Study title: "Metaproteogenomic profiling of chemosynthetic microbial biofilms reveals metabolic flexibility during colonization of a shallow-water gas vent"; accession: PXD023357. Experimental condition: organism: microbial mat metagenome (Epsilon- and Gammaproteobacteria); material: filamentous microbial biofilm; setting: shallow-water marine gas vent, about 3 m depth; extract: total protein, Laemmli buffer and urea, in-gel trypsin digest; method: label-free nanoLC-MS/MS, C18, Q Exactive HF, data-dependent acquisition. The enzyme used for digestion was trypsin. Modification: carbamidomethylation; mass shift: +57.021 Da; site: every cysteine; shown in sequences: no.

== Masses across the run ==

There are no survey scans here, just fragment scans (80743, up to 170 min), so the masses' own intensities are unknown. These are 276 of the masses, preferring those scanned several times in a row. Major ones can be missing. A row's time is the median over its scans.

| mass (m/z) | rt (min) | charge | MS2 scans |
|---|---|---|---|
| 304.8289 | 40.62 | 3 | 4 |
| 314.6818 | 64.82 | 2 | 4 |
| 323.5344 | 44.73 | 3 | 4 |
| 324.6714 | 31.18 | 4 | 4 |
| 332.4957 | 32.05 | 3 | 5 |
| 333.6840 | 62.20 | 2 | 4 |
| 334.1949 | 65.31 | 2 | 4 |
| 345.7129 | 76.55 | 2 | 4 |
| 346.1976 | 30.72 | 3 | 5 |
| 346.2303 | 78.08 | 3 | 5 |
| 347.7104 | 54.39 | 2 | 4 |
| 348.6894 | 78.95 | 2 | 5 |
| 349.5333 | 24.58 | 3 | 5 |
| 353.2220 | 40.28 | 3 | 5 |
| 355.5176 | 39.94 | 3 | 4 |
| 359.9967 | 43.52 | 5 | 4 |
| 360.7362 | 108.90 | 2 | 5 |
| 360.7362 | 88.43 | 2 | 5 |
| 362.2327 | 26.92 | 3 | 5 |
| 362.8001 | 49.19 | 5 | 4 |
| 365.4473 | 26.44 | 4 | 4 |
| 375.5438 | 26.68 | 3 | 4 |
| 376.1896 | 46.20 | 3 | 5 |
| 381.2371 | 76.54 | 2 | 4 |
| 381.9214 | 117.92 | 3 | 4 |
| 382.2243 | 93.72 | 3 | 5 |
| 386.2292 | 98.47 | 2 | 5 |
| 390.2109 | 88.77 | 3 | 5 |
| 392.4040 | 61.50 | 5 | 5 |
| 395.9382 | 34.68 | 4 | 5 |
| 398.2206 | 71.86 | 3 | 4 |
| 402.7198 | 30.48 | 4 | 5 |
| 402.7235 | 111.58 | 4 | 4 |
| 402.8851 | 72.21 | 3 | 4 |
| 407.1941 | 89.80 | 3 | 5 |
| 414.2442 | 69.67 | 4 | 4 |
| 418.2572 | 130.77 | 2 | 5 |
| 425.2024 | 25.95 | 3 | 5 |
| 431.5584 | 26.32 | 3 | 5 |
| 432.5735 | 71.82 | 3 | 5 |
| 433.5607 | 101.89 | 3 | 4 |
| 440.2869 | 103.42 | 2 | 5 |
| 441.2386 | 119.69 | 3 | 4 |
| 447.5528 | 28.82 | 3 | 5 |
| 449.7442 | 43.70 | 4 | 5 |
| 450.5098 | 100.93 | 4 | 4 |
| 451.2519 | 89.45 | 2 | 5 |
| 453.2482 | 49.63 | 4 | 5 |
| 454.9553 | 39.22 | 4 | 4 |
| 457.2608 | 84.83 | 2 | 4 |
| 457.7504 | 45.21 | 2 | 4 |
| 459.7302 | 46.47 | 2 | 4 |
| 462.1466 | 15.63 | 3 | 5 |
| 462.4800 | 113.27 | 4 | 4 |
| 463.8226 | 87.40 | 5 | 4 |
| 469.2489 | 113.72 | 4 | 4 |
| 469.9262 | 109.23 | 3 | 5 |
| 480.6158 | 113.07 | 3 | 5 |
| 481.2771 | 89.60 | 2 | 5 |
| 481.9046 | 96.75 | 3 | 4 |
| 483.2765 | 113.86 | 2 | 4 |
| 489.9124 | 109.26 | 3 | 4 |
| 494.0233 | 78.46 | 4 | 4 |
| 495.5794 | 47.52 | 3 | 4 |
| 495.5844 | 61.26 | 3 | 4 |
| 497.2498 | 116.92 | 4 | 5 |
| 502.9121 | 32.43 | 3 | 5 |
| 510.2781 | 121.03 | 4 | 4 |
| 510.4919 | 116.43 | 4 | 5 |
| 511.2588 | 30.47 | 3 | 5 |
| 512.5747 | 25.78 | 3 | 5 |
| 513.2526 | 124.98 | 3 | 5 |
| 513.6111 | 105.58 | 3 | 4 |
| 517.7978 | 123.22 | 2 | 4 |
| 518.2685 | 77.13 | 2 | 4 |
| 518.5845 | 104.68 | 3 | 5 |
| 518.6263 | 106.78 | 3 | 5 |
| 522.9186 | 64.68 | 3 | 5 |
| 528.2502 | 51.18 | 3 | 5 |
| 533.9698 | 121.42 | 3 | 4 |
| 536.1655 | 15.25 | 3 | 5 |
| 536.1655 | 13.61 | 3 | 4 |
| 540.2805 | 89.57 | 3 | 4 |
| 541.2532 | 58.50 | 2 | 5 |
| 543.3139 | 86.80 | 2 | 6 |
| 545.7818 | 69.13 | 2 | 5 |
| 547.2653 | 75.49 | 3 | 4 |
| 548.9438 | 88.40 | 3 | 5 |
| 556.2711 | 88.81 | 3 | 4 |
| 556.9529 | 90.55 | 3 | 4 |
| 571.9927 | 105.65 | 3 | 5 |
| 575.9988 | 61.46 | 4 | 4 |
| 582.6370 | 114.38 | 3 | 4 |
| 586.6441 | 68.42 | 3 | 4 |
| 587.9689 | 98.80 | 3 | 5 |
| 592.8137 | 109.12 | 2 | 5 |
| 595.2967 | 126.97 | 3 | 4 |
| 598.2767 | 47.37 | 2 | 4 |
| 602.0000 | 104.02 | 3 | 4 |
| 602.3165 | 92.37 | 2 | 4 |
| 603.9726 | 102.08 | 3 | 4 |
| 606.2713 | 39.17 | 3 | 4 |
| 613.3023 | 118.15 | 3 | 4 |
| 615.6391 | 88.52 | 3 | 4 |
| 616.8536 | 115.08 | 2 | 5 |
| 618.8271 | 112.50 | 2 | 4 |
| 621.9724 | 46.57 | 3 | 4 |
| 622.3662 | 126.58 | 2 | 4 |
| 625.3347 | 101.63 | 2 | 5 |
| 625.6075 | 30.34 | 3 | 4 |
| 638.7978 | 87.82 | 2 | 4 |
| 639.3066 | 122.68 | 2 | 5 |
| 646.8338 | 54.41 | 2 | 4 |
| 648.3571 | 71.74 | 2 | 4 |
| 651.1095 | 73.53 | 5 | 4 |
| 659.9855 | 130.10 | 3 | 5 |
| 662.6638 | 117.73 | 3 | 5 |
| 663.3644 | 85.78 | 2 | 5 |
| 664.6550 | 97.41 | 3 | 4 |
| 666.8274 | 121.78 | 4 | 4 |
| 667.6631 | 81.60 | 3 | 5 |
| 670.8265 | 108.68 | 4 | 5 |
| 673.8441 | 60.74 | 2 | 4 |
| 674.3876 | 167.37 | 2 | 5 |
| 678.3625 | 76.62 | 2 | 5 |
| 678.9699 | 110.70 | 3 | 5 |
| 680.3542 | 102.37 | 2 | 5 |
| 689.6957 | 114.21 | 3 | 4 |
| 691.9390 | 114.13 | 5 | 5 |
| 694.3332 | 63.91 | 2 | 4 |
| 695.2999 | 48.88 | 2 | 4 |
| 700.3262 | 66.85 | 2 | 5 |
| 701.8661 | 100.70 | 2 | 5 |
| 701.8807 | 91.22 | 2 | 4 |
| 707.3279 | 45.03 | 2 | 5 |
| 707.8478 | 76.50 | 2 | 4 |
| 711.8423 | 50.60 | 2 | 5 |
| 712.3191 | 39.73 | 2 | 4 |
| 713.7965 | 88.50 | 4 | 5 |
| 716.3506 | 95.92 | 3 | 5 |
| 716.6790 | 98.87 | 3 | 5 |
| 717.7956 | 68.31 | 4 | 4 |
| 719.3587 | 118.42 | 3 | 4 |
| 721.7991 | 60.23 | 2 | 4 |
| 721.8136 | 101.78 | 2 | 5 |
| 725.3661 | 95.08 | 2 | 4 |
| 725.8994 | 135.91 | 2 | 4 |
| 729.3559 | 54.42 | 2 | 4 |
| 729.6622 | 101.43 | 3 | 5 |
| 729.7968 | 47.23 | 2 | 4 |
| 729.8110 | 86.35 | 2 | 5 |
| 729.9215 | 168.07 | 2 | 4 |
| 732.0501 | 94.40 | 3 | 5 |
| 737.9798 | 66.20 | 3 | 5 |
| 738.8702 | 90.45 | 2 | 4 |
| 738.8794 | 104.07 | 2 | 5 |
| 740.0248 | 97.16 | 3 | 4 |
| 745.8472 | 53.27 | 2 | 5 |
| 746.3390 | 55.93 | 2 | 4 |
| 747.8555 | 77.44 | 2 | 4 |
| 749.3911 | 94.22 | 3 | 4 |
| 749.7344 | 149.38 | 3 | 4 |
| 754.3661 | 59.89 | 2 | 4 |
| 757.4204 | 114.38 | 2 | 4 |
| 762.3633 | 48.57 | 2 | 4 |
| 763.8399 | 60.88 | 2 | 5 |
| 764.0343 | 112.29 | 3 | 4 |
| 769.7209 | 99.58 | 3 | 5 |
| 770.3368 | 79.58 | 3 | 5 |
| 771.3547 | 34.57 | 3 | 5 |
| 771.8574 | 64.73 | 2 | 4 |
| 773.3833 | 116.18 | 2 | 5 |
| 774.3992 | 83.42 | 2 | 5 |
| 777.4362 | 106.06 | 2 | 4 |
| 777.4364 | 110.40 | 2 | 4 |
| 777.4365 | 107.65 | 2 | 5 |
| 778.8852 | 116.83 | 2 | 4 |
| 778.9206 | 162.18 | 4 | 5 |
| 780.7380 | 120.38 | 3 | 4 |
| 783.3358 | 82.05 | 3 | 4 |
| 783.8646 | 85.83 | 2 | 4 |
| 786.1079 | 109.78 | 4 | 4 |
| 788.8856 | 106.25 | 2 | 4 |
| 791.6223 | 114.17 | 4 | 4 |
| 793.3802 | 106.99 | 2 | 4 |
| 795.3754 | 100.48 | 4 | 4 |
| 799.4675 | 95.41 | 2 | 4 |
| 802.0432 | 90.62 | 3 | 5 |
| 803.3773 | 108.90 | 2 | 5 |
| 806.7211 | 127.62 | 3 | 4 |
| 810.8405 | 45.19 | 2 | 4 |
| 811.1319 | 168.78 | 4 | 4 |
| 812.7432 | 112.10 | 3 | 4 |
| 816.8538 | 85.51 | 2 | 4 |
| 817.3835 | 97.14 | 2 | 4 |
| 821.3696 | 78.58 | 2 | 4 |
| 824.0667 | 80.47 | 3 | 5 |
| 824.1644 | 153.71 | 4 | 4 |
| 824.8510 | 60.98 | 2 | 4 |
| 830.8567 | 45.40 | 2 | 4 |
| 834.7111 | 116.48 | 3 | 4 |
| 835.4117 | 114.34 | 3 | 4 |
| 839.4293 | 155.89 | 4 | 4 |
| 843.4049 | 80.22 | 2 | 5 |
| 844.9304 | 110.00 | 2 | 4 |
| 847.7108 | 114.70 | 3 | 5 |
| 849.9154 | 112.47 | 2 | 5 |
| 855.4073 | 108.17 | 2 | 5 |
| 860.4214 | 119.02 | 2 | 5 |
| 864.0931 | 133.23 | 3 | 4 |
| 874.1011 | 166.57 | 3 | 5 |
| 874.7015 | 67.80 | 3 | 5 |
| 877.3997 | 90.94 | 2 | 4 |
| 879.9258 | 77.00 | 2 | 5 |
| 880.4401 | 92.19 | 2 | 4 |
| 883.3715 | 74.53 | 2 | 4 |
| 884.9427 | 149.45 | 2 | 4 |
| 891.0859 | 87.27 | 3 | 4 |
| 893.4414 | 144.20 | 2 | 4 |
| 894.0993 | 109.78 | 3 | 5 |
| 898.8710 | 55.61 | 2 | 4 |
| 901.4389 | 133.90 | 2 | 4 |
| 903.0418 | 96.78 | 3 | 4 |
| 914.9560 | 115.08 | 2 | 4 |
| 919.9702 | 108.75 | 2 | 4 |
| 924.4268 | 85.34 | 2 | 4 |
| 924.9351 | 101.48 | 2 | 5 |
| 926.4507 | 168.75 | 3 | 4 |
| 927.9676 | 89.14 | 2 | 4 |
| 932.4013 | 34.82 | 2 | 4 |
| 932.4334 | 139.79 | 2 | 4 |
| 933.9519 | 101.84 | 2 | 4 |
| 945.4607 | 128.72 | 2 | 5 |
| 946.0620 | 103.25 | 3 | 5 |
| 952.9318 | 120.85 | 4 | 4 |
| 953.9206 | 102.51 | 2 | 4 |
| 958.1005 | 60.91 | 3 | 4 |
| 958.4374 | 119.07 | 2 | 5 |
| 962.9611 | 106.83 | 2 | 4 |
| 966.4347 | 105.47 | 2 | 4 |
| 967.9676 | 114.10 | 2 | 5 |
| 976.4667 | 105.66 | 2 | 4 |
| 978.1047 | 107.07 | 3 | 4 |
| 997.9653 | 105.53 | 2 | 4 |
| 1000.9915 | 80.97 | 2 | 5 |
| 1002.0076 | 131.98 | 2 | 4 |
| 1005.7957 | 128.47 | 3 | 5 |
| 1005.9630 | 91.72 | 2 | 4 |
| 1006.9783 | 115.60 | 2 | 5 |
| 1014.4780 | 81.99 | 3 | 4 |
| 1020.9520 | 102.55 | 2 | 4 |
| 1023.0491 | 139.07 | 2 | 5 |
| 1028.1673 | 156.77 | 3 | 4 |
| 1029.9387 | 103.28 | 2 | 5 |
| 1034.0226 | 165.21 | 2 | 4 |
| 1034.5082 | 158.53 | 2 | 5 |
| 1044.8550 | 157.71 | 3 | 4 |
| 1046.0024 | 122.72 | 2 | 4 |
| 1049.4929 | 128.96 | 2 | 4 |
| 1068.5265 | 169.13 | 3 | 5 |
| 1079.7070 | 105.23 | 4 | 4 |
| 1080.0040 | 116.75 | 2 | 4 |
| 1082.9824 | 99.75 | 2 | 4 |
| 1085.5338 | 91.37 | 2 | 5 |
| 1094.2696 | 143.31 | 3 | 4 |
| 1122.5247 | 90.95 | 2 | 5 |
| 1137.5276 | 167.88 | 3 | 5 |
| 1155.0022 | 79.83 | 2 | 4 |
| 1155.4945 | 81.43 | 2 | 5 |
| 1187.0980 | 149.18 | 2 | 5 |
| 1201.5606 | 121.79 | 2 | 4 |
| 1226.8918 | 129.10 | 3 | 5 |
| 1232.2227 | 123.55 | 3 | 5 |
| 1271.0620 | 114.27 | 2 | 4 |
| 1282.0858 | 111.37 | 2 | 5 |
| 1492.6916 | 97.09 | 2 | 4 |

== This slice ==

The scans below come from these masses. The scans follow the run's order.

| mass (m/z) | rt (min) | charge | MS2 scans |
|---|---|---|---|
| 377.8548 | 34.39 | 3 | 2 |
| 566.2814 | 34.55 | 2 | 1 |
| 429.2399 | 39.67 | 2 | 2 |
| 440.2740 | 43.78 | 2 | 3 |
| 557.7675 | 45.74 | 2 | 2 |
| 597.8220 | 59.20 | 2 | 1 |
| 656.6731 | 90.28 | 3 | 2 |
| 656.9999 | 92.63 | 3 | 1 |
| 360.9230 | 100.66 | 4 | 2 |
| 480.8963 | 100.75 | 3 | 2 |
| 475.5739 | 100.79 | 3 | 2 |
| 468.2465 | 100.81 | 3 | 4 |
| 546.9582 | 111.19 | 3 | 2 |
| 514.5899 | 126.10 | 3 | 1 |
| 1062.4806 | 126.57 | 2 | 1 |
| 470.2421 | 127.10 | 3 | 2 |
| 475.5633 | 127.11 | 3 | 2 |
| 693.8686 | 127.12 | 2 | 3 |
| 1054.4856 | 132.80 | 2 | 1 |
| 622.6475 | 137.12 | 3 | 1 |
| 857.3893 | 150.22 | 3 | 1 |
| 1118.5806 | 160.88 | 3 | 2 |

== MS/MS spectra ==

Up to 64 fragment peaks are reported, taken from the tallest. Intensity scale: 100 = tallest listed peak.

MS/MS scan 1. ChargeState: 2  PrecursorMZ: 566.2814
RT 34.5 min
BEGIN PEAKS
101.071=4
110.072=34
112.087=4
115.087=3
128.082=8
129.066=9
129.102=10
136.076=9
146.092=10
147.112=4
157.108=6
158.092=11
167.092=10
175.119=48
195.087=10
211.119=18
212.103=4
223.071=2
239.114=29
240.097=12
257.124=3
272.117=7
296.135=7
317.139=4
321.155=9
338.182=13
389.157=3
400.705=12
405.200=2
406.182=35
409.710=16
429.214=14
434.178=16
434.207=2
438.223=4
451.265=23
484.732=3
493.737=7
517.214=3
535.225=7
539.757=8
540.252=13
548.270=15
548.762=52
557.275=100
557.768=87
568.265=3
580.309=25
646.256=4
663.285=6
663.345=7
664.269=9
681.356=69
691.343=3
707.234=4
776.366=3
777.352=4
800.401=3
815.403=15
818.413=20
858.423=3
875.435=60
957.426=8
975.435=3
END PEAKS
Assignments: [(175.119, "y1+"), (338.182, "y2+"), (451.265, "y3+"), (580.309, "y4+"), (681.356, "y5+"), (818.413, "y6+"), (409.710, "y6++"), (875.435, "y7+"), (438.223, "y7++"), (257.124, "b2+"), (157.108, "y1-H2O+"), (158.092, "y1-NH3+"), (321.155, "y2-NH3+"), (663.345, "y5-H2O+"), (800.401, "y6-H2O+"), (400.705, "y6-H2O++"), (429.214, "y7-H2O++"), (493.737, "y8-NH3++"), (239.114, "b2-H2O+"), (240.097, "b2-NH3+"), (296.135, "b3-H2O+"), (434.178, "b4-NH3+"), (535.225, "b5-NH3+"), (663.285, "b6-H2O+"), (664.269, "b6-NH3+"), (776.366, "b7-H2O+"), (777.352, "b7-NH3+"), (101.071, "a1+"), (557.275, "precursor-H2O++"), (557.768, "precursor-NH3++"), (167.092, "int(GH-CO)"), (195.087, "int(GH)"), (110.072, "H immonium"), (112.087, "R-NH3 immonium"), (136.076, "Y immonium")]
Likeliest peptide: QQGHTELYR
Confidence: firm, 99%

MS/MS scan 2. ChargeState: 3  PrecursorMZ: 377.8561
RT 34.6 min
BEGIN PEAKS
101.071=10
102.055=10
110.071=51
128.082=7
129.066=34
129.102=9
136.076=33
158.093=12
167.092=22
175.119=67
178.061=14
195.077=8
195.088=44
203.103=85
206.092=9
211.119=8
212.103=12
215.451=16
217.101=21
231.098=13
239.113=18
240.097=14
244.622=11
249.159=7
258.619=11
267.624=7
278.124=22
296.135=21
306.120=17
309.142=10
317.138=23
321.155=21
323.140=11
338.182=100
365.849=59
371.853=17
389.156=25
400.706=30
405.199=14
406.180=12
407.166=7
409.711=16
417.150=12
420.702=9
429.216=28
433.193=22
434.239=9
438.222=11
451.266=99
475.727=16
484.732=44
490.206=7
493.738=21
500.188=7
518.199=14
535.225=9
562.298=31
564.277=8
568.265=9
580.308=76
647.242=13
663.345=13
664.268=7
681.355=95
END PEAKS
The same neutral mass as scan 1, at another charge and at about the same time. Recurring here: scan 1's y1+, y2+, y3+, y4+, y5+, y6++ and y7++.
Assignments: [(175.119, "y1+"), (338.182, "y2+"), (451.266, "y3+"), (580.308, "y4+"), (681.355, "y5+"), (409.711, "y6++"), (438.222, "y7++"), (158.093, "y1-NH3+"), (321.155, "y2-NH3+"), (434.239, "y3-NH3+"), (562.298, "y4-H2O+"), (663.345, "y5-H2O+"), (400.706, "y6-H2O++"), (429.216, "y7-H2O++"), (493.738, "y8-NH3++"), (239.113, "b2-H2O+"), (240.097, "b2-NH3+"), (296.135, "b3-H2O+"), (433.193, "b4-H2O+"), (217.101, "b4-H2O++"), (535.225, "b5-NH3+"), (267.624, "b5-H2O++"), (664.268, "b6-NH3+"), (101.071, "a1+"), (371.853, "precursor-H2O+++"), (167.092, "int(GH-CO)"), (195.088, "int(GH)"), (203.103, "int(TE-CO)"), (231.098, "int(TE)"), (102.055, "E immonium"), (110.071, "H immonium"), (136.076, "Y immonium")]
Likeliest peptide: QQGHTELYR
Confidence: firm, 99%

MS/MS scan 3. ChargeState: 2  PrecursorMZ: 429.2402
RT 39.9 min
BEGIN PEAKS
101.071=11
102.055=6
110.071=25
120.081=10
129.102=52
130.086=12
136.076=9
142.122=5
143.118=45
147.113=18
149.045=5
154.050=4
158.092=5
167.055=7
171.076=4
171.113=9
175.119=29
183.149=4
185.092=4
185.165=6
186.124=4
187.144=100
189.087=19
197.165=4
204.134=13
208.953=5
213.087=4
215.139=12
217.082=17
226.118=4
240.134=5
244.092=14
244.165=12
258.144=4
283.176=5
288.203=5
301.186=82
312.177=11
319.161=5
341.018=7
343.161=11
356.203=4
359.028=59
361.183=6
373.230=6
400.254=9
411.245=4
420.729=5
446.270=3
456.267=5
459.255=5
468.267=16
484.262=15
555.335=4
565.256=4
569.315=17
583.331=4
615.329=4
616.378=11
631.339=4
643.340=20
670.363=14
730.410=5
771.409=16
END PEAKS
Assignments: [(147.113, "y1+"), (204.134, "y2+"), (301.186, "y3+"), (400.254, "y4+"), (643.340, "y6+"), (215.139, "b2+"), (129.102, "y1-H2O+"), (130.086, "y1-NH3+"), (186.124, "y2-H2O+"), (283.176, "y3-H2O+"), (187.144, "a2+"), (420.729, "precursor-NH3++"), (343.161, "int(NEV)"), (102.055, "E immonium")]
Likeliest peptide: TINEVPGK
Confidence: tentative, 50%
Not ruled out: TLNEVPGK [tentative, 50%]

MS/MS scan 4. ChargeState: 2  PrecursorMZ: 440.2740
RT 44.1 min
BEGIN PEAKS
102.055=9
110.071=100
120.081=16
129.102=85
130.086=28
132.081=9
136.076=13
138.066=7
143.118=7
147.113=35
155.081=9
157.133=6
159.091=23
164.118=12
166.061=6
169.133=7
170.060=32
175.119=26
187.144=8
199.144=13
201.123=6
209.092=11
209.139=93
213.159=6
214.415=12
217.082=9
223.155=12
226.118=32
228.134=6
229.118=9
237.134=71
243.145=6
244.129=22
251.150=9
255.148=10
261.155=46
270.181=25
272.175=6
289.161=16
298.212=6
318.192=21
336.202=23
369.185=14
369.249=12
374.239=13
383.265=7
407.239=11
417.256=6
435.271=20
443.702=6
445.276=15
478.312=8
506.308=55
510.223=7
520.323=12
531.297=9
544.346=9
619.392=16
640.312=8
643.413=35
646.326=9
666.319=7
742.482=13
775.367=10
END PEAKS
Assignments: [(147.113, "y1+"), (261.155, "y2+"), (374.239, "y3+"), (445.276, "y4+"), (544.346, "y5+"), (643.413, "y6+"), (742.482, "y7+"), (237.134, "b2+"), (336.202, "b3+"), (435.271, "b4+"), (506.308, "b5+"), (619.392, "b6+"), (129.102, "y1-H2O+"), (130.086, "y1-NH3+"), (243.145, "y2-H2O+"), (244.129, "y2-NH3+"), (318.192, "b3-H2O+"), (417.256, "b4-H2O+"), (209.139, "a2+"), (478.312, "a5+"), (199.144, "int(VV)"), (228.134, "int(IN)"), (270.181, "int(VVA)"), (298.212, "int(VVV)"), (369.249, "int(VVVA)"), (383.265, "int(VVAI)"), (110.071, "H immonium")]
Likeliest peptide: HVVVAINK
Confidence: firm, 99%

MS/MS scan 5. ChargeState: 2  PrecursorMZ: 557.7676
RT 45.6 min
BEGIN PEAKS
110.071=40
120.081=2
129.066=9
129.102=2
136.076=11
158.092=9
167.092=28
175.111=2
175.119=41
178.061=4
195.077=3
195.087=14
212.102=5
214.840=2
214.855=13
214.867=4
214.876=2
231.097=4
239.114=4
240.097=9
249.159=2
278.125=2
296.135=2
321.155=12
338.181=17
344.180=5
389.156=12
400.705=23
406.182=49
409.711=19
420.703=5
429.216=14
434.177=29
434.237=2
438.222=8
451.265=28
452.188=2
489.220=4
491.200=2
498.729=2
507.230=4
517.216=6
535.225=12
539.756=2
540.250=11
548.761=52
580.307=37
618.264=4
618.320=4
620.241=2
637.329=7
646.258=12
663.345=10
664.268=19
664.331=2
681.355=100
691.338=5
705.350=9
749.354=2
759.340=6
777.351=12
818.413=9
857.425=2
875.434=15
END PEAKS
Against scan 2, the neutral mass is about 17.03 Da lighter. Shared peaks include scan 2's y1+, y2+, y3+, y4+, y5+, y6++ and y7++.
Assignments: [(175.119, "y1+"), (338.181, "y2+"), (451.265, "y3+"), (580.307, "y4+"), (681.355, "y5+"), (818.413, "y6+"), (409.711, "y6++"), (875.434, "y7+"), (438.222, "y7++"), (240.097, "b2+"), (434.177, "b4+"), (535.225, "b5+"), (664.268, "b6+"), (777.351, "b7+"), (158.092, "y1-NH3+"), (321.155, "y2-NH3+"), (434.237, "y3-NH3+"), (663.345, "y5-H2O+"), (664.331, "y5-NH3+"), (400.705, "y6-H2O++"), (857.425, "y7-H2O+"), (429.216, "y7-H2O++"), (517.216, "b5-H2O+"), (646.258, "b6-H2O+"), (759.340, "b7-H2O+"), (212.102, "a2+"), (406.182, "a4+"), (507.230, "a5+"), (749.354, "a7+"), (548.761, "precursor-H2O++"), (167.092, "int(GH-CO)"), (195.087, "int(GH)"), (231.097, "int(TE)"), (239.114, "int(HT)"), (278.125, "int(GHT-H2O)"), (296.135, "int(GHT)"), (344.180, "int(TEL)"), (110.071, "H immonium"), (136.076, "Y immonium")]
Likeliest peptide: (-17.03)-QQGHTELYR
Confidence: firm, 99%

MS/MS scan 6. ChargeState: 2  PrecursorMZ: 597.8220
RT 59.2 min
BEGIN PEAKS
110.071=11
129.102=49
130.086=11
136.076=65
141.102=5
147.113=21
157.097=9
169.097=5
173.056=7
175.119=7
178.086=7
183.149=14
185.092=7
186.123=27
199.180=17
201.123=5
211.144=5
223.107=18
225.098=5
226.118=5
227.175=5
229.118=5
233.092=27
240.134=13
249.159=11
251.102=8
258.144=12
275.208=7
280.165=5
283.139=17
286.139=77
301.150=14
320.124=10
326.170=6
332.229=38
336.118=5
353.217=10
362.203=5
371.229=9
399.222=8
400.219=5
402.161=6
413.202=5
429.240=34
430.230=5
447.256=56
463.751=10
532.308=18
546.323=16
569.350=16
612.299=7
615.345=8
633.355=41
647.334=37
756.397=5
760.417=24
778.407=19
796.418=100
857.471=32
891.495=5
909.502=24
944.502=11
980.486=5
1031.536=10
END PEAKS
Assignments: [(147.113, "y1+"), (275.208, "y2+"), (332.229, "y3+"), (447.256, "y4+"), (546.323, "y5+"), (633.355, "y6+"), (796.418, "y7+"), (909.502, "y8+"), (173.056, "b2+"), (286.139, "b3+"), (399.222, "b4+"), (129.102, "y1-H2O+"), (130.086, "y1-NH3+"), (430.230, "y4-NH3+"), (615.345, "y6-H2O+"), (778.407, "y7-H2O+"), (891.495, "y8-H2O+"), (258.144, "a3+"), (371.229, "a4+"), (186.123, "int(GK)"), (199.180, "int(LI-CO)"), (201.123, "int(DL-CO)"), (223.107, "int(YS-CO)"), (227.175, "int(LI)"), (229.118, "int(DL)"), (233.092, "int(YS-H2O)"), (251.102, "int(YS)"), (301.150, "int(N(+0.98)GK)"), (400.219, "int(VN(+0.98)GK)"), (136.076, "Y immonium")]
Likeliest peptide: GDLIYSVN(+0.98)GKK
Confidence: firm, 99%

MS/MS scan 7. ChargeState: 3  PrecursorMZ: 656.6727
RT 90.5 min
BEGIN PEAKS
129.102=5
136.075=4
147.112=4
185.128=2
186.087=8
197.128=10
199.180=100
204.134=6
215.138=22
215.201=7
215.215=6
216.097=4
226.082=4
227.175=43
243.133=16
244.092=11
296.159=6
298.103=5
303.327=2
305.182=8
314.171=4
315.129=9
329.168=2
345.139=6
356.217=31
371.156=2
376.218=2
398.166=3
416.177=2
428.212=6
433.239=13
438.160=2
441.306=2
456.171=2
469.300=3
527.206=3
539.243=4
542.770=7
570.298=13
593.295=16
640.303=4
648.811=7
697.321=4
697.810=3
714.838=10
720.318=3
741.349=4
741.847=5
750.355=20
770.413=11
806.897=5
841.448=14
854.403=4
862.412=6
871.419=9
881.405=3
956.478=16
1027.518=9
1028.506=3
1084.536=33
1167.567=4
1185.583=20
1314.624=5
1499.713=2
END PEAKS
Assignments: [(147.112, "y1+"), (204.134, "y2+"), (305.182, "y3+"), (376.218, "y4+"), (433.239, "y5+"), (570.298, "y6+"), (329.168, "y7++"), (770.413, "y8+"), (841.448, "y9+"), (956.478, "y10+"), (1027.518, "y11+"), (1084.536, "y12+"), (542.770, "y12++"), (1185.583, "y13+"), (593.295, "y13++"), (1314.624, "y14+"), (714.838, "y15++"), (1499.713, "y16+"), (750.355, "y16++"), (806.897, "y17++"), (871.419, "y18++"), (227.175, "b2+"), (356.217, "b3+"), (469.300, "b4+"), (129.102, "y1-H2O+"), (640.303, "y7-NH3+"), (1167.567, "y13-H2O+"), (648.811, "y14-H2O++"), (741.349, "y16-H2O++"), (741.847, "y16-NH3++"), (862.412, "y18-H2O++"), (199.180, "a2+"), (441.306, "a4+"), (185.128, "int(IA)"), (186.087, "int(AN)"), (215.138, "int(IE-CO)"), (216.097, "int(NE-CO)"), (226.082, "int(NE-H2O)"), (243.133, "int(IE)"), (244.092, "int(NE)"), (296.159, "int(EIA-H2O)"), (314.171, "int(EIA)"), (315.129, "int(ANE)"), (345.139, "int(NET)"), (416.177, "int(ANET)"), (428.212, "int(EIAN)")]
Likeliest peptide: LIEIANETGADAISHGATGK
Confidence: firm, 99%

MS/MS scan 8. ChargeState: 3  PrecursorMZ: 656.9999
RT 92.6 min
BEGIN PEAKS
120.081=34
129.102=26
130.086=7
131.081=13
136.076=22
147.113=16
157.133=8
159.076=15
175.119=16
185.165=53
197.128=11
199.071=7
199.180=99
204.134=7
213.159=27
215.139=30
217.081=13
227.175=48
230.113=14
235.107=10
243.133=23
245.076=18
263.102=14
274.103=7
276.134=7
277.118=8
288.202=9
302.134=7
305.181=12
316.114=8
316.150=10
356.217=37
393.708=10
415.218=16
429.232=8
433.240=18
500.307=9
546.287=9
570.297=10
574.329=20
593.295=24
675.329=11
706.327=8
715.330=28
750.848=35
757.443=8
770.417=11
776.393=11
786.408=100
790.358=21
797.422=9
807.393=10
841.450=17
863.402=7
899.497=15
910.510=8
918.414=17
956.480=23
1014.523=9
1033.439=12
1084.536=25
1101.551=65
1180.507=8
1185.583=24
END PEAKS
Relative to scan 7, this peptide measures about 0.98 Da heavier. Shared peaks include scan 7's y5+, y6+, y8+, y9+, y10+, y12+, y13+ and y13++. Shifted by that mass, divided by the ion's charge: that scan's y15++ to 715.330, y16++ to 750.848, y17++ to 807.393.
Assignments: [(147.113, "y1+"), (204.134, "y2+"), (305.181, "y3+"), (433.240, "y5+"), (570.297, "y6+"), (770.417, "y8+"), (841.450, "y9+"), (956.480, "y10+"), (1084.536, "y12+"), (1185.583, "y13+"), (593.295, "y13++"), (715.330, "y15++"), (750.848, "y16++"), (807.393, "y17++"), (227.175, "b2+"), (356.217, "b3+"), (129.102, "y1-H2O+"), (130.086, "y1-NH3+"), (706.327, "y15-H2O++"), (863.402, "y18-NH3++"), (199.180, "a2+"), (230.113, "int(TGA)"), (316.114, "int(AN(+0.98)E)")]
Likeliest peptide: LIEIAN(+0.98)ETGADAISHGATGK
Confidence: good, 95%

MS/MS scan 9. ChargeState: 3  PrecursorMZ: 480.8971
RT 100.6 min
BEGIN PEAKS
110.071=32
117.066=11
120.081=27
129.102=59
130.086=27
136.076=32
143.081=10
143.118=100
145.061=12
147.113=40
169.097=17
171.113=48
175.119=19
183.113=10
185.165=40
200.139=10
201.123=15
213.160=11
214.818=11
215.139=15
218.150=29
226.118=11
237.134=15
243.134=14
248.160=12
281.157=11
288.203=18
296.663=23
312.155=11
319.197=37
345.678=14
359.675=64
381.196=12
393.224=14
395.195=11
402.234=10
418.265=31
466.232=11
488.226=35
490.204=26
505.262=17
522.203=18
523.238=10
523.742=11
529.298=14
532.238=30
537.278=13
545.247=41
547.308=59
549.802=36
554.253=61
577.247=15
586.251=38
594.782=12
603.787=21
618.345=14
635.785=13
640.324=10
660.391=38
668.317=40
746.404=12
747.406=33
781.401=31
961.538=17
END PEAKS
Assignments: [(147.113, "y1+"), (248.160, "y2+"), (395.195, "y3+"), (466.232, "y4+"), (586.251, "y11++"), (635.785, "y12++"), (171.113, "b2+"), (129.102, "y1-H2O+"), (130.086, "y1-NH3+"), (402.234, "y4-CH4SO+"), (554.253, "y11-CH4SO++"), (577.247, "y11-H2O++"), (603.787, "y12-CH4SO++"), (143.118, "a2+")]
Likeliest peptide: GLVPAIEAADAM(+15.99)TK, carrying a potassium ion in place of a proton (+37.956 Da) at an undetermined site
Confidence: tentative, 40%

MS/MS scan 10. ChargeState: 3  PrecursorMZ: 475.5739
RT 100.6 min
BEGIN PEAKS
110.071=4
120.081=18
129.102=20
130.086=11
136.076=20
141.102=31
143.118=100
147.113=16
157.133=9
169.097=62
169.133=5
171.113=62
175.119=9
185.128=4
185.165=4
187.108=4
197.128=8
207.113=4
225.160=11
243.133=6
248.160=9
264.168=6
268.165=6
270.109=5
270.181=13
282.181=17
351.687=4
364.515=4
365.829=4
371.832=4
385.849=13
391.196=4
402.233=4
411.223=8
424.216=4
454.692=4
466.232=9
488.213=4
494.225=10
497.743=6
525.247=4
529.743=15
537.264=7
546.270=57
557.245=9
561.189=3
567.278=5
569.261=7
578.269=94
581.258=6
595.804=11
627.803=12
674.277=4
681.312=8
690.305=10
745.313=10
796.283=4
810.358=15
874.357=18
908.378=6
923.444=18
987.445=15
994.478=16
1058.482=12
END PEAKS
Assignments: no assignments
Likeliest peptide: unidentified

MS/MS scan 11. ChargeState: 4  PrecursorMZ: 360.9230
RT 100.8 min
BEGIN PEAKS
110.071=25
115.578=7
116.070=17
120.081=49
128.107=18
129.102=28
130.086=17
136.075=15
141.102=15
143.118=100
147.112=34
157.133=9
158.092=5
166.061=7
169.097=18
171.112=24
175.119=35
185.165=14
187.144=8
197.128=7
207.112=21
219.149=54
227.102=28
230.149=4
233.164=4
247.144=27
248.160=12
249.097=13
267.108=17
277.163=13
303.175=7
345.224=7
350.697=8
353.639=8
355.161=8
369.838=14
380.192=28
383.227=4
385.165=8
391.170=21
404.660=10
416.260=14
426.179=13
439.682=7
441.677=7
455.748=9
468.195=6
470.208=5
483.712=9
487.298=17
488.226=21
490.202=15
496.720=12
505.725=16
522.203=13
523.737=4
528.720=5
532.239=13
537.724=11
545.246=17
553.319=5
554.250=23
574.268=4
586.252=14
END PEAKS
Assignments: [(147.112, "y1+"), (248.160, "y2+"), (537.724, "y10++"), (586.252, "y11++"), (171.112, "b2+"), (129.102, "y1-H2O+"), (130.086, "y1-NH3+"), (230.149, "y2-H2O+"), (115.578, "y2-H2O++"), (116.070, "y2-NH3++"), (505.725, "y10-CH4SO++"), (528.720, "y10-H2O++"), (554.250, "y11-CH4SO++"), (143.118, "a2+")]
Likeliest peptide: GLVPAIEAADAM(+15.99)TK and a calcium ion in place of two protons (+37.947 Da), position not fixed by the fragments
Confidence: tentative, 40%

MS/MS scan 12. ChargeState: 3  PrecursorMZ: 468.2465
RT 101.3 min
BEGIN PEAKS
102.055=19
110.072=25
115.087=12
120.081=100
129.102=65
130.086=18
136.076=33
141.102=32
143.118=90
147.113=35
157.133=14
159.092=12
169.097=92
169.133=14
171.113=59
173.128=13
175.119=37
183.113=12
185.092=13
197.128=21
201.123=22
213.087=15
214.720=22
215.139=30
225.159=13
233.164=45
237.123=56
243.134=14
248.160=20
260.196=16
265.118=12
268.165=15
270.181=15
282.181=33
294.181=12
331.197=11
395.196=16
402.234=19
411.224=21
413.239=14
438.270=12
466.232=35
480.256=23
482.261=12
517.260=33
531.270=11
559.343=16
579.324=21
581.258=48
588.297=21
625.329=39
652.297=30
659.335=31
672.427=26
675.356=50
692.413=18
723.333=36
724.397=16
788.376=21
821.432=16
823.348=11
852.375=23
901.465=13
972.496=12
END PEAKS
Assignments: [(147.113, "y1+"), (248.160, "y2+"), (395.196, "y3+"), (466.232, "y4+"), (581.258, "y5+"), (652.297, "y6+"), (723.333, "y7+"), (852.375, "y8+"), (171.113, "b2+"), (270.181, "b3+"), (438.270, "b5+"), (129.102, "y1-H2O+"), (130.086, "y1-NH3+"), (331.197, "y3-CH4SO+"), (402.234, "y4-CH4SO+"), (517.260, "y5-CH4SO+"), (588.297, "y6-CH4SO+"), (659.335, "y7-CH4SO+"), (788.376, "y8-CH4SO+"), (901.465, "y9-CH4SO+"), (972.496, "y10-CH4SO+"), (143.118, "a2+"), (268.165, "int(VPA)"), (282.181, "int(PAI)"), (411.224, "int(PAIE)"), (482.261, "int(PAIEA)"), (102.055, "E immonium")]
Likeliest peptide: GLVPAIEAADAM(+15.99)TK
Confidence: firm, 99%

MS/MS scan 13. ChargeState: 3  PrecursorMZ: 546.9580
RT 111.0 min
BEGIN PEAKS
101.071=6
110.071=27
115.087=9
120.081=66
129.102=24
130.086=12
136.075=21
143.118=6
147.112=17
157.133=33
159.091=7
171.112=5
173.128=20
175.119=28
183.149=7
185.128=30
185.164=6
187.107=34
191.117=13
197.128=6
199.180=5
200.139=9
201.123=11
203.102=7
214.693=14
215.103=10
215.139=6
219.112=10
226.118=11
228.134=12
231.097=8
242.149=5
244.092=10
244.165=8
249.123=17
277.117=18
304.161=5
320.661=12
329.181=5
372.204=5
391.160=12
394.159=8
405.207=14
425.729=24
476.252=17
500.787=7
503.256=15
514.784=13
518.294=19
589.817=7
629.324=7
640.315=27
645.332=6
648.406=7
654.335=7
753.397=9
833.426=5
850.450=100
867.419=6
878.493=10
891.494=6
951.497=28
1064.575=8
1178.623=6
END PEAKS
Assignments: [(175.119, "y1+"), (304.161, "y2+"), (503.256, "y4+"), (640.315, "y5+"), (320.661, "y5++"), (753.397, "y6+"), (850.450, "y7+"), (425.729, "y7++"), (951.497, "y8+"), (476.252, "y8++"), (1064.575, "y9+"), (1178.623, "y10+"), (589.817, "y10++"), (654.335, "y11++"), (185.128, "b2+"), (833.426, "y7-NH3+"), (645.332, "y11-H2O++"), (157.133, "a2+"), (191.117, "int(AF-CO)"), (197.128, "int(LT-H2O)"), (200.139, "int(NL-CO)"), (215.139, "int(LT)"), (219.112, "int(AF)"), (228.134, "int(NL)"), (244.092, "int(EN)"), (249.123, "int(FE-CO)"), (277.117, "int(FE)"), (329.181, "int(NLT)"), (391.160, "int(FEN)"), (101.071, "Q immonium"), (110.071, "H immonium"), (120.081, "F immonium")]
Likeliest peptide: IAFENLTPLHAQER
Confidence: firm, 99%

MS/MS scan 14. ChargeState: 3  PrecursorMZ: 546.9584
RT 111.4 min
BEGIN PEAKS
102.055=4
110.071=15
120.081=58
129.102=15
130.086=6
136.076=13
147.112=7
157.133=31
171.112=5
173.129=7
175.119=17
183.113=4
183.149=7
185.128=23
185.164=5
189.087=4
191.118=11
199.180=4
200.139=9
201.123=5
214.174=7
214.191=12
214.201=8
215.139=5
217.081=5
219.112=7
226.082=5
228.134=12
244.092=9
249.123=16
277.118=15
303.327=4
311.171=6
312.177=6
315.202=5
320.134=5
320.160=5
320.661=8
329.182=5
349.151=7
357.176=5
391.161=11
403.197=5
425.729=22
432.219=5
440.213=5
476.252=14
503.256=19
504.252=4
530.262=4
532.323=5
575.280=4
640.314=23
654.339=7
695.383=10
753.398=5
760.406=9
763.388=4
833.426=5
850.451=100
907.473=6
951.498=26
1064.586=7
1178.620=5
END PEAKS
The same precursor as scan 13 and at about the same time. Shared peaks include scan 13's y6+, y7+, y7++, y8+, y8++, y9+, y10+ and y11++.
Assignments: [(175.119, "y1+"), (432.219, "y3+"), (503.256, "y4+"), (640.314, "y5+"), (320.661, "y5++"), (753.398, "y6+"), (850.451, "y7+"), (425.729, "y7++"), (951.498, "y8+"), (476.252, "y8++"), (1064.586, "y9+"), (1178.620, "y10+"), (654.339, "y11++"), (763.388, "y13++"), (185.128, "b2+"), (575.280, "b5+"), (833.426, "y7-NH3+"), (157.133, "a2+"), (191.118, "int(AF-CO)"), (200.139, "int(NL-CO)"), (215.139, "int(LT)"), (219.112, "int(AF)"), (226.082, "int(EN-H2O)"), (228.134, "int(NL)"), (244.092, "int(EN)"), (249.123, "int(FE-CO)"), (277.118, "int(FE)"), (311.171, "int(NLT-H2O)"), (329.182, "int(NLT)"), (357.176, "int(ENL)"), (391.161, "int(FEN)"), (102.055, "E immonium"), (110.071, "H immonium"), (120.081, "F immonium")]
Likeliest peptide: IAFENLTPLHAQER
Confidence: firm, 99%

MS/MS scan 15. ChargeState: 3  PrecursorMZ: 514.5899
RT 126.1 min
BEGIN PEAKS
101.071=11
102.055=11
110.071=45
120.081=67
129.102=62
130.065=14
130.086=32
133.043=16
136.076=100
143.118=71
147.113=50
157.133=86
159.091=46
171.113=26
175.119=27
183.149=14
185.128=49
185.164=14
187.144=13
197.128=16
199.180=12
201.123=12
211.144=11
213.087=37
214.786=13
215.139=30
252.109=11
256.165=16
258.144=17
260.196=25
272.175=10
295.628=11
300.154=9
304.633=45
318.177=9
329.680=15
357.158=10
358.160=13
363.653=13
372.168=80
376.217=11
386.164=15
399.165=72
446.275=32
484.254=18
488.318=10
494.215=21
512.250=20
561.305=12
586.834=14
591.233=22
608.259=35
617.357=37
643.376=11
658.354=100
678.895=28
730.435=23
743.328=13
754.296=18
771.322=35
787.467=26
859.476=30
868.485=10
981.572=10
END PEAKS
Assignments: [(147.113, "y1+"), (260.196, "y2+"), (446.275, "y3+"), (561.305, "y4+"), (658.354, "y5+"), (329.680, "y5++"), (357.158, "b3+"), (494.215, "b4+"), (608.259, "b5+"), (304.633, "b5++"), (771.322, "b6+"), (386.164, "b6++"), (129.102, "y1-H2O+"), (130.086, "y1-NH3+"), (591.233, "b5-NH3+"), (295.628, "b5-H2O++"), (754.296, "b6-NH3+"), (133.043, "a1+"), (743.328, "a6+"), (399.165, "int(PN(+0.98)W)"), (512.250, "int(IPN(+0.98)W)"), (110.071, "H immonium"), (136.076, "Y immonium"), (159.091, "W immonium")]
Likeliest peptide: CPVHNYIPN(+0.98)WLK
Confidence: firm, 99%

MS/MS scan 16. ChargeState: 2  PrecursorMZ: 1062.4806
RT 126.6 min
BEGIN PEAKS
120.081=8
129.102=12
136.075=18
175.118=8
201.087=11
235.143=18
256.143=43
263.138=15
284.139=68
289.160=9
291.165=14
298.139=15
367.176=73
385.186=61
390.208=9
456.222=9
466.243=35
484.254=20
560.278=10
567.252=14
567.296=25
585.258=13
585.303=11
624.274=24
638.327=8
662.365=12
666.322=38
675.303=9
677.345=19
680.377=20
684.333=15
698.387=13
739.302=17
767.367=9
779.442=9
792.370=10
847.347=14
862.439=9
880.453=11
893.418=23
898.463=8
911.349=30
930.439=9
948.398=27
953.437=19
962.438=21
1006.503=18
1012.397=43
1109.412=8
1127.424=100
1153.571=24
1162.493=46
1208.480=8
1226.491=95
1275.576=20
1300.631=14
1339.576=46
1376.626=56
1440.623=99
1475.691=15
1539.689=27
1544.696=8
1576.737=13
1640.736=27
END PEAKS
Assignments: [(175.118, "y1+"), (289.160, "y3+"), (390.208, "y4+"), (624.274, "y6+"), (739.302, "y7+"), (911.349, "y9+"), (1012.397, "y10+"), (1127.424, "y11+"), (1226.491, "y12+"), (1339.576, "y13+"), (1440.623, "y14+"), (1539.689, "y15+"), (1640.736, "y16+"), (962.438, "y18++"), (201.087, "b2+"), (298.139, "b3+"), (684.333, "b6+"), (898.463, "b8+"), (560.278, "y6-CH4SO+"), (675.303, "y7-CH4SO+"), (847.347, "y9-CH4SO+"), (948.398, "y10-CH4SO+"), (1109.412, "y11-H2O+"), (1162.493, "y12-CH4SO+"), (1208.480, "y12-H2O+"), (1275.576, "y13-CH4SO+"), (1376.626, "y14-CH4SO+"), (1475.691, "y15-CH4SO+"), (1576.737, "y16-CH4SO+"), (930.439, "y18-CH4SO++"), (953.437, "y18-H2O++"), (567.252, "b5-H2O+"), (666.322, "b6-H2O+"), (767.367, "b7-H2O+"), (880.453, "b8-H2O+"), (256.143, "int(PW-CO)"), (284.139, "int(PW)"), (367.176, "int(PWT-H2O)"), (385.186, "int(PWT)"), (484.254, "int(PWTV)"), (585.303, "int(PWTVT)"), (698.387, "int(PWTVTL)")]
Likeliest peptide: AEPWTVTLVDTGDDSM(+15.99)TGGR
Confidence: firm, 99%

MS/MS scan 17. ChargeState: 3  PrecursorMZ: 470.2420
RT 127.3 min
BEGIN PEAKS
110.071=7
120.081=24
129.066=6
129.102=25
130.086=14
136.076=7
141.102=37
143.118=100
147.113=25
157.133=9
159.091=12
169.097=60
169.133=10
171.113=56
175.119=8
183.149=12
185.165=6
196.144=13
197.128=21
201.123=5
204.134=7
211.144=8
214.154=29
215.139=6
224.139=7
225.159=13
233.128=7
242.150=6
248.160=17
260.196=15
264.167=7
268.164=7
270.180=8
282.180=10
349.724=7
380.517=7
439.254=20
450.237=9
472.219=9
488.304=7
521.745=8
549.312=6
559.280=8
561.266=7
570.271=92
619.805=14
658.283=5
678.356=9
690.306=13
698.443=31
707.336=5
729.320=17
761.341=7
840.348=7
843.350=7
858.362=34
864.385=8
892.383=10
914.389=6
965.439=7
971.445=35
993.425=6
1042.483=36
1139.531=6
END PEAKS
Against scan 12, this peptide measures about 5.99 Da heavier. Recurring here: that scan's b2+, b3+, y1+ and y2+. Moved by the same mass: scan 12's y6+ to 658.283, y7+ to 729.320, y8+ to 858.362.
Assignments: [(147.113, "y1+"), (248.160, "y2+"), (450.237, "y4+"), (658.283, "y6+"), (729.320, "y7+"), (858.362, "y8+"), (971.445, "y9+"), (1042.483, "y10+"), (521.745, "y10++"), (1139.531, "y11+"), (570.271, "y11++"), (380.517, "y11+++"), (619.805, "y12++"), (171.113, "b2+"), (270.180, "b3+"), (129.102, "y1-H2O+"), (130.086, "y1-NH3+"), (840.348, "y8-H2O+"), (561.266, "y11-H2O++"), (143.118, "a2+"), (141.102, "int(PA-CO)"), (169.097, "int(PA)"), (169.133, "int(VP-CO)"), (197.128, "int(VP)"), (268.164, "int(VPA)"), (282.180, "int(PAI)")]
Likeliest peptide: GLVPAIEAADAMTK, carrying a sodium ion in place of a proton (+21.982 Da) at an undetermined site
Confidence: good, 90%

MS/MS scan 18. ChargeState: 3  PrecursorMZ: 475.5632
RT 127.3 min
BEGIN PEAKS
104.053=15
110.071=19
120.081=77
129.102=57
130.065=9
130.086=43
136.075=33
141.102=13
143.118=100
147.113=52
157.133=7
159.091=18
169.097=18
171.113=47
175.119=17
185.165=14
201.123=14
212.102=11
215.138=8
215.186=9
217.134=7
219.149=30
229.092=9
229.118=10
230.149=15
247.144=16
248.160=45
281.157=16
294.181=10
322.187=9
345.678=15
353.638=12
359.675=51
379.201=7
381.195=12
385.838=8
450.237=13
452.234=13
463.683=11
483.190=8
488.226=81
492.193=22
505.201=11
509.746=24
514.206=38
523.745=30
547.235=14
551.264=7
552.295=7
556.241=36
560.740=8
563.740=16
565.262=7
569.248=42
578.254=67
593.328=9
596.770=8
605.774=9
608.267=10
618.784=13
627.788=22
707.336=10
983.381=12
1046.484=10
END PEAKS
Relative to scan 17, the neutral mass is about 15.96 Da heavier. The peaks in common include that scan's b2+, y1+, y2+ and y4+. Shifted by that mass, divided by the ion's charge: scan 17's y11++ to 578.254, y11+++ to 385.838, y12++ to 627.788.
Assignments: [(147.113, "y1+"), (248.160, "y2+"), (379.201, "y3+"), (450.237, "y4+"), (565.262, "y5+"), (707.336, "y7+"), (578.254, "y11++"), (385.838, "y11+++"), (627.788, "y12++"), (171.113, "b2+"), (1046.484, "b11+"), (129.102, "y1-H2O+"), (130.086, "y1-NH3+"), (230.149, "y2-H2O+"), (569.248, "y11-H2O++"), (618.784, "y12-H2O++"), (143.118, "a2+"), (104.053, "M immonium")]
Likeliest peptide: GLVPAIEAADAMTK and a calcium ion in place of two protons (+37.947 Da), position not fixed by the fragments
Confidence: good, 90%

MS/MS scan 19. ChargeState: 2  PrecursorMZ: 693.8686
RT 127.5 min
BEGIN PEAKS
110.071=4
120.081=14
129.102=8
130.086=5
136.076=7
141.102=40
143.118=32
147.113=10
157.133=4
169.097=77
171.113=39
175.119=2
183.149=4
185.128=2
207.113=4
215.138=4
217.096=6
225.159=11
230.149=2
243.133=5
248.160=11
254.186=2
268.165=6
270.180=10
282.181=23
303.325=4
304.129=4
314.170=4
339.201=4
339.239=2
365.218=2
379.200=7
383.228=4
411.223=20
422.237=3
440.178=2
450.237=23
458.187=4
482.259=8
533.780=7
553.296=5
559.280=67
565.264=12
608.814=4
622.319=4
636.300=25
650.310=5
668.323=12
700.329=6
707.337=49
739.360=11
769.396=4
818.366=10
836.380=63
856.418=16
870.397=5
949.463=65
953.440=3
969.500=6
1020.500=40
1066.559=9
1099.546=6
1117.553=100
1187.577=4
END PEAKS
Compared with scan 12, this peptide measures about 16.00 Da lighter. Shared peaks include that scan's b2+, b3+, y1+ and y2+. Moved by the same mass: that scan's y3+ to 379.200, y4+ to 450.237, y5+ to 565.264, y6+ to 636.300, y7+ to 707.337.
Assignments: [(147.113, "y1+"), (248.160, "y2+"), (379.200, "y3+"), (450.237, "y4+"), (565.264, "y5+"), (636.300, "y6+"), (707.337, "y7+"), (836.380, "y8+"), (949.463, "y9+"), (1020.500, "y10+"), (1117.553, "y11+"), (559.280, "y11++"), (608.814, "y12++"), (171.113, "b2+"), (270.180, "b3+"), (129.102, "y1-H2O+"), (130.086, "y1-NH3+"), (230.149, "y2-H2O+"), (818.366, "y8-H2O+"), (1099.546, "y11-H2O+"), (143.118, "a2+"), (141.102, "int(PA-CO)"), (157.133, "int(AI-CO)"), (169.097, "int(PA)"), (185.128, "int(AI)"), (215.138, "int(IE-CO)"), (243.133, "int(IE)"), (268.165, "int(VPA)"), (282.181, "int(PAI)"), (304.129, "int(AMT)"), (314.170, "int(AIE)"), (411.223, "int(PAIE)"), (482.259, "int(PAIEA)"), (553.296, "int(PAIEAA)")]
Likeliest peptide: GLVPAIEAADAMTK
Confidence: firm, 99%

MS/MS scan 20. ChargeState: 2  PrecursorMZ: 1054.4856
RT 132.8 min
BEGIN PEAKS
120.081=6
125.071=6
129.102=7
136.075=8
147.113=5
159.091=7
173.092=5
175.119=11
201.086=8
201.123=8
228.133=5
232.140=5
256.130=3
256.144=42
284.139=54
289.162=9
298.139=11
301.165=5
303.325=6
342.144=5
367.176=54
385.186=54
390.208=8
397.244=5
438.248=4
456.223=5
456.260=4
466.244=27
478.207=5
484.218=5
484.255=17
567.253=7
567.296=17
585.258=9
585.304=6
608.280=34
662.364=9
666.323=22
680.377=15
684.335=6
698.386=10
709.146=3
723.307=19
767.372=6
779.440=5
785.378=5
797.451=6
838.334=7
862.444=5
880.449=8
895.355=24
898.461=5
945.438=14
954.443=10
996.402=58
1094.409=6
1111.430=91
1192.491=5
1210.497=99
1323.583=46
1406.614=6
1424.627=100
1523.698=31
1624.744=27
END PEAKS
Compared with scan 16, the neutral mass is about 15.99 Da lighter. Shared peaks include scan 16's b2+, b3+, b6+, b8+, y1+, y3+ and y4+. Moved by the same mass: scan 16's y6+ to 608.280, y7+ to 723.307, y9+ to 895.355, y10+ to 996.402, y11+ to 1111.430.
Assignments: [(175.119, "y1+"), (232.140, "y2+"), (289.162, "y3+"), (390.208, "y4+"), (608.280, "y6+"), (723.307, "y7+"), (838.334, "y8+"), (895.355, "y9+"), (996.402, "y10+"), (1111.430, "y11+"), (1210.497, "y12+"), (1323.583, "y13+"), (1424.627, "y14+"), (1523.698, "y15+"), (1624.744, "y16+"), (954.443, "y18++"), (201.086, "b2+"), (298.139, "b3+"), (484.218, "b4+"), (684.335, "b6+"), (785.378, "b7+"), (898.461, "b8+"), (1094.409, "y11-NH3+"), (1192.491, "y12-H2O+"), (1406.614, "y14-H2O+"), (945.438, "y18-H2O++"), (567.253, "b5-H2O+"), (666.323, "b6-H2O+"), (767.372, "b7-H2O+"), (880.449, "b8-H2O+"), (173.092, "a2+"), (456.223, "a4+"), (201.123, "int(TV)"), (256.144, "int(PW-CO)"), (284.139, "int(PW)"), (367.176, "int(PWT-H2O)"), (385.186, "int(PWT)"), (484.255, "int(PWTV)"), (585.304, "int(PWTVT)"), (698.386, "int(PWTVTL)"), (159.091, "W immonium")]
Likeliest peptide: AEPWTVTLVDTGDDSMTGGR
Confidence: firm, 99%

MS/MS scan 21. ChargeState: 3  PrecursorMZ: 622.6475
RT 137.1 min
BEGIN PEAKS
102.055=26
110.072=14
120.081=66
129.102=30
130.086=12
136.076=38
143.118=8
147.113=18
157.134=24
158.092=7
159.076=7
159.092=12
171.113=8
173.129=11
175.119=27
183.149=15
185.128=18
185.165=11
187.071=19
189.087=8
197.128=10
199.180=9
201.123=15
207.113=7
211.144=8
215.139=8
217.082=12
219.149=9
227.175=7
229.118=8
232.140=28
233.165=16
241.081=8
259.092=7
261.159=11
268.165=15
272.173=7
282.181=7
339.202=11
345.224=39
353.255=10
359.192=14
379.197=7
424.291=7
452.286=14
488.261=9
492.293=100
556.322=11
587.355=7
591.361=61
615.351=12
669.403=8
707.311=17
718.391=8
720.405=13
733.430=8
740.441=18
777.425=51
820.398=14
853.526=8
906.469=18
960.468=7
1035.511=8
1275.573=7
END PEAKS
Assignments: [(175.119, "y1+"), (232.140, "y2+"), (345.224, "y3+"), (492.293, "y4+"), (591.361, "y5+"), (720.405, "y6+"), (777.425, "y7+"), (906.469, "y8+"), (1035.511, "y9+"), (171.113, "b2+"), (268.165, "b3+"), (452.286, "b5+"), (615.351, "b6+"), (960.468, "b9+"), (1275.573, "b12+"), (158.092, "y1-NH3+"), (143.118, "a2+"), (424.291, "a5+"), (587.355, "a6+"), (157.134, "int(LA-CO)"), (159.076, "int(EG-CO)"), (183.149, "int(PL-CO)"), (185.128, "int(LA)"), (187.071, "int(EG)"), (189.087, "int(SE-CO)"), (201.123, "int(EV-CO)"), (211.144, "int(PL)"), (217.082, "int(SE)"), (229.118, "int(EV)"), (233.165, "int(FL-CO)"), (241.081, "int(EE-H2O)"), (259.092, "int(EE)"), (261.159, "int(FL)"), (282.181, "int(PLA)"), (339.202, "int(GPLA)"), (102.055, "E immonium"), (120.081, "F immonium"), (136.076, "Y immonium")]
Likeliest peptide: LGPLAYSEEEGEVFLGR
Confidence: firm, 99%

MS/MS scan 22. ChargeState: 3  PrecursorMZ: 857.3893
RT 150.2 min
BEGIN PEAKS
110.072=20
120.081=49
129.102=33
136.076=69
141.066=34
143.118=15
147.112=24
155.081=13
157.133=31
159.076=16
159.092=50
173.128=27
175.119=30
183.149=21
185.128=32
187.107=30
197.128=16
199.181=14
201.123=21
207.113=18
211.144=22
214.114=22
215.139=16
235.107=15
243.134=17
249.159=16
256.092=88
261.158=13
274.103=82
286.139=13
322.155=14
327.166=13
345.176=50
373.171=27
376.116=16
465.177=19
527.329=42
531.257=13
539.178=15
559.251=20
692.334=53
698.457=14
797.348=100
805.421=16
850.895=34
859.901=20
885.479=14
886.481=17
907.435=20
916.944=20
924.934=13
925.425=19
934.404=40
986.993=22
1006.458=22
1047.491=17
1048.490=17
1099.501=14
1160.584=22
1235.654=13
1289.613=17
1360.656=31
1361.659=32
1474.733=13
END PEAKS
Assignments: [(147.112, "y1+"), (797.348, "y6+"), (934.404, "y7+"), (1047.491, "y8+"), (1160.584, "y9+"), (1289.613, "y10+"), (1360.656, "y11+"), (924.934, "y15++"), (1006.458, "y16++"), (1099.501, "y17++"), (159.076, "b2+"), (274.103, "b3+"), (373.171, "b4+"), (559.251, "b5+"), (129.102, "y1-H2O+"), (141.066, "b2-H2O+"), (256.092, "b3-H2O+"), (345.176, "a4+"), (531.257, "a5+"), (157.133, "int(IA-CO)"), (185.128, "int(IA)"), (215.139, "int(EI-CO)"), (243.134, "int(EI)"), (376.116, "int(DME)"), (465.177, "int(WYD)"), (539.178, "int(YDME)"), (110.072, "H immonium"), (136.076, "Y immonium"), (159.092, "W immonium"), (1048.490, "y8+ isotope"), (1361.659, "y11+ isotope")]
Likeliest peptide: GTDVWYDMEIAELLHPECTYK
Confidence: firm, 99%

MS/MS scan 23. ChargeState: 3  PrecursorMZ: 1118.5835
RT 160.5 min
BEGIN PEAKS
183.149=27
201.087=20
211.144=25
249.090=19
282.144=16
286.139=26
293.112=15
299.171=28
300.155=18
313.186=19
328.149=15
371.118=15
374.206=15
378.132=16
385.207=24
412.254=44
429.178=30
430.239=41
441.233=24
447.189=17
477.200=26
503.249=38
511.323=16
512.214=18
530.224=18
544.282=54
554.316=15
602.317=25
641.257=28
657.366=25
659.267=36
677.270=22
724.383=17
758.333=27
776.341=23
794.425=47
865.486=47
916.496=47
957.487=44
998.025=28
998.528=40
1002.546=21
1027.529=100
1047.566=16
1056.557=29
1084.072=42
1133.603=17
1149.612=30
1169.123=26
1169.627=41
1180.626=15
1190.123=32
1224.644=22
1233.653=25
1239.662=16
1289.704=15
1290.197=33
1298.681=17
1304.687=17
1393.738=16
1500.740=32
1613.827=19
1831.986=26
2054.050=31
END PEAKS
Assignments: [(430.239, "y4+"), (544.282, "y5+"), (657.366, "y6+"), (794.425, "y7+"), (957.487, "y8+"), (1056.557, "y9+"), (1169.627, "y10+"), (2054.050, "y18+"), (1027.529, "y18++"), (1084.072, "y19++"), (1133.603, "y20++"), (1169.123, "y21++"), (1289.704, "y23++"), (201.087, "b2+"), (300.155, "b3+"), (447.189, "b4+"), (677.270, "b6+"), (776.341, "b7+"), (1613.827, "b15+"), (1149.612, "b21++"), (1224.644, "y22-NH3++"), (282.144, "b3-H2O+"), (429.178, "b4-H2O+"), (530.224, "b5-H2O+"), (659.267, "b6-H2O+"), (758.333, "b7-H2O+"), (1190.123, "b22-H2O++"), (183.149, "int(IP-CO)"), (211.144, "int(IP)"), (249.090, "int(M(+15.99)T)"), (378.132, "int(M(+15.99)TE)"), (477.200, "int(VM(+15.99)TE)"), (1290.197, "y23++ isotope")]
Likeliest peptide: EAVM(+15.99)TEVIKAVIPSELLS(+27.99)DDIVYHINPTGR
Confidence: tentative, 60%
Not ruled out: EAVM(+15.99)TEVIKAVIPS(+27.99)ELLSDDIVYHINPTGR [speculative, 20%]

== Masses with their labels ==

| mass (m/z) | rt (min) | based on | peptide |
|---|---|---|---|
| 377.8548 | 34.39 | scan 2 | QQGHTELYR |
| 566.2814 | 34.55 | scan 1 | QQGHTELYR |
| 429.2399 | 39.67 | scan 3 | TINEVPGK (I or L uncertain) |
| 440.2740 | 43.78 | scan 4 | HVVVAINK |
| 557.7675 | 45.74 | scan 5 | (-17.03)-QQGHTELYR |
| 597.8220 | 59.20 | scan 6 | GDLIYSVN(+0.98)GKK |
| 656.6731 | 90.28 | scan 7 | LIEIANETGADAISHGATGK |
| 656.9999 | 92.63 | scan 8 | LIEIAN(+0.98)ETGADAISHGATGK |
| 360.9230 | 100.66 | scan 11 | GLVPAIEAADAM(+15.99)TK plus a calcium ion in place of two protons (+37.947 Da), site not determined (only a guess) |
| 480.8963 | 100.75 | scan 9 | GLVPAIEAADAM(+15.99)TK, carrying a potassium ion in place of a proton (+37.956 Da) at an undetermined site (only a guess) |
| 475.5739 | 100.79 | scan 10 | unassigned |
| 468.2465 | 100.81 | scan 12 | GLVPAIEAADAM(+15.99)TK |
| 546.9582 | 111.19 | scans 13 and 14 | IAFENLTPLHAQER |
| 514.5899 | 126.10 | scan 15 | CPVHNYIPN(+0.98)WLK |
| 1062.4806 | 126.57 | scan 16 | AEPWTVTLVDTGDDSM(+15.99)TGGR |
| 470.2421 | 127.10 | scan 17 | GLVPAIEAADAMTK and a sodium ion in place of a proton (+21.982 Da), position not fixed by the fragments |
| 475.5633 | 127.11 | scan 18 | GLVPAIEAADAMTK with a calcium ion in place of two protons (+37.947 Da) (unlocalised) |
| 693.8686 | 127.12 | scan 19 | GLVPAIEAADAMTK |
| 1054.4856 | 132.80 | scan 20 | AEPWTVTLVDTGDDSMTGGR |
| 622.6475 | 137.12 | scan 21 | LGPLAYSEEEGEVFLGR |
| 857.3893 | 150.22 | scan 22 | GTDVWYDMEIAELLHPECTYK |
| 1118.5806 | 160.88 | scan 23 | EAVM(+15.99)TEVIKAVIPSELLS(+27.99)DDIVYHINPTGR (uncertain) |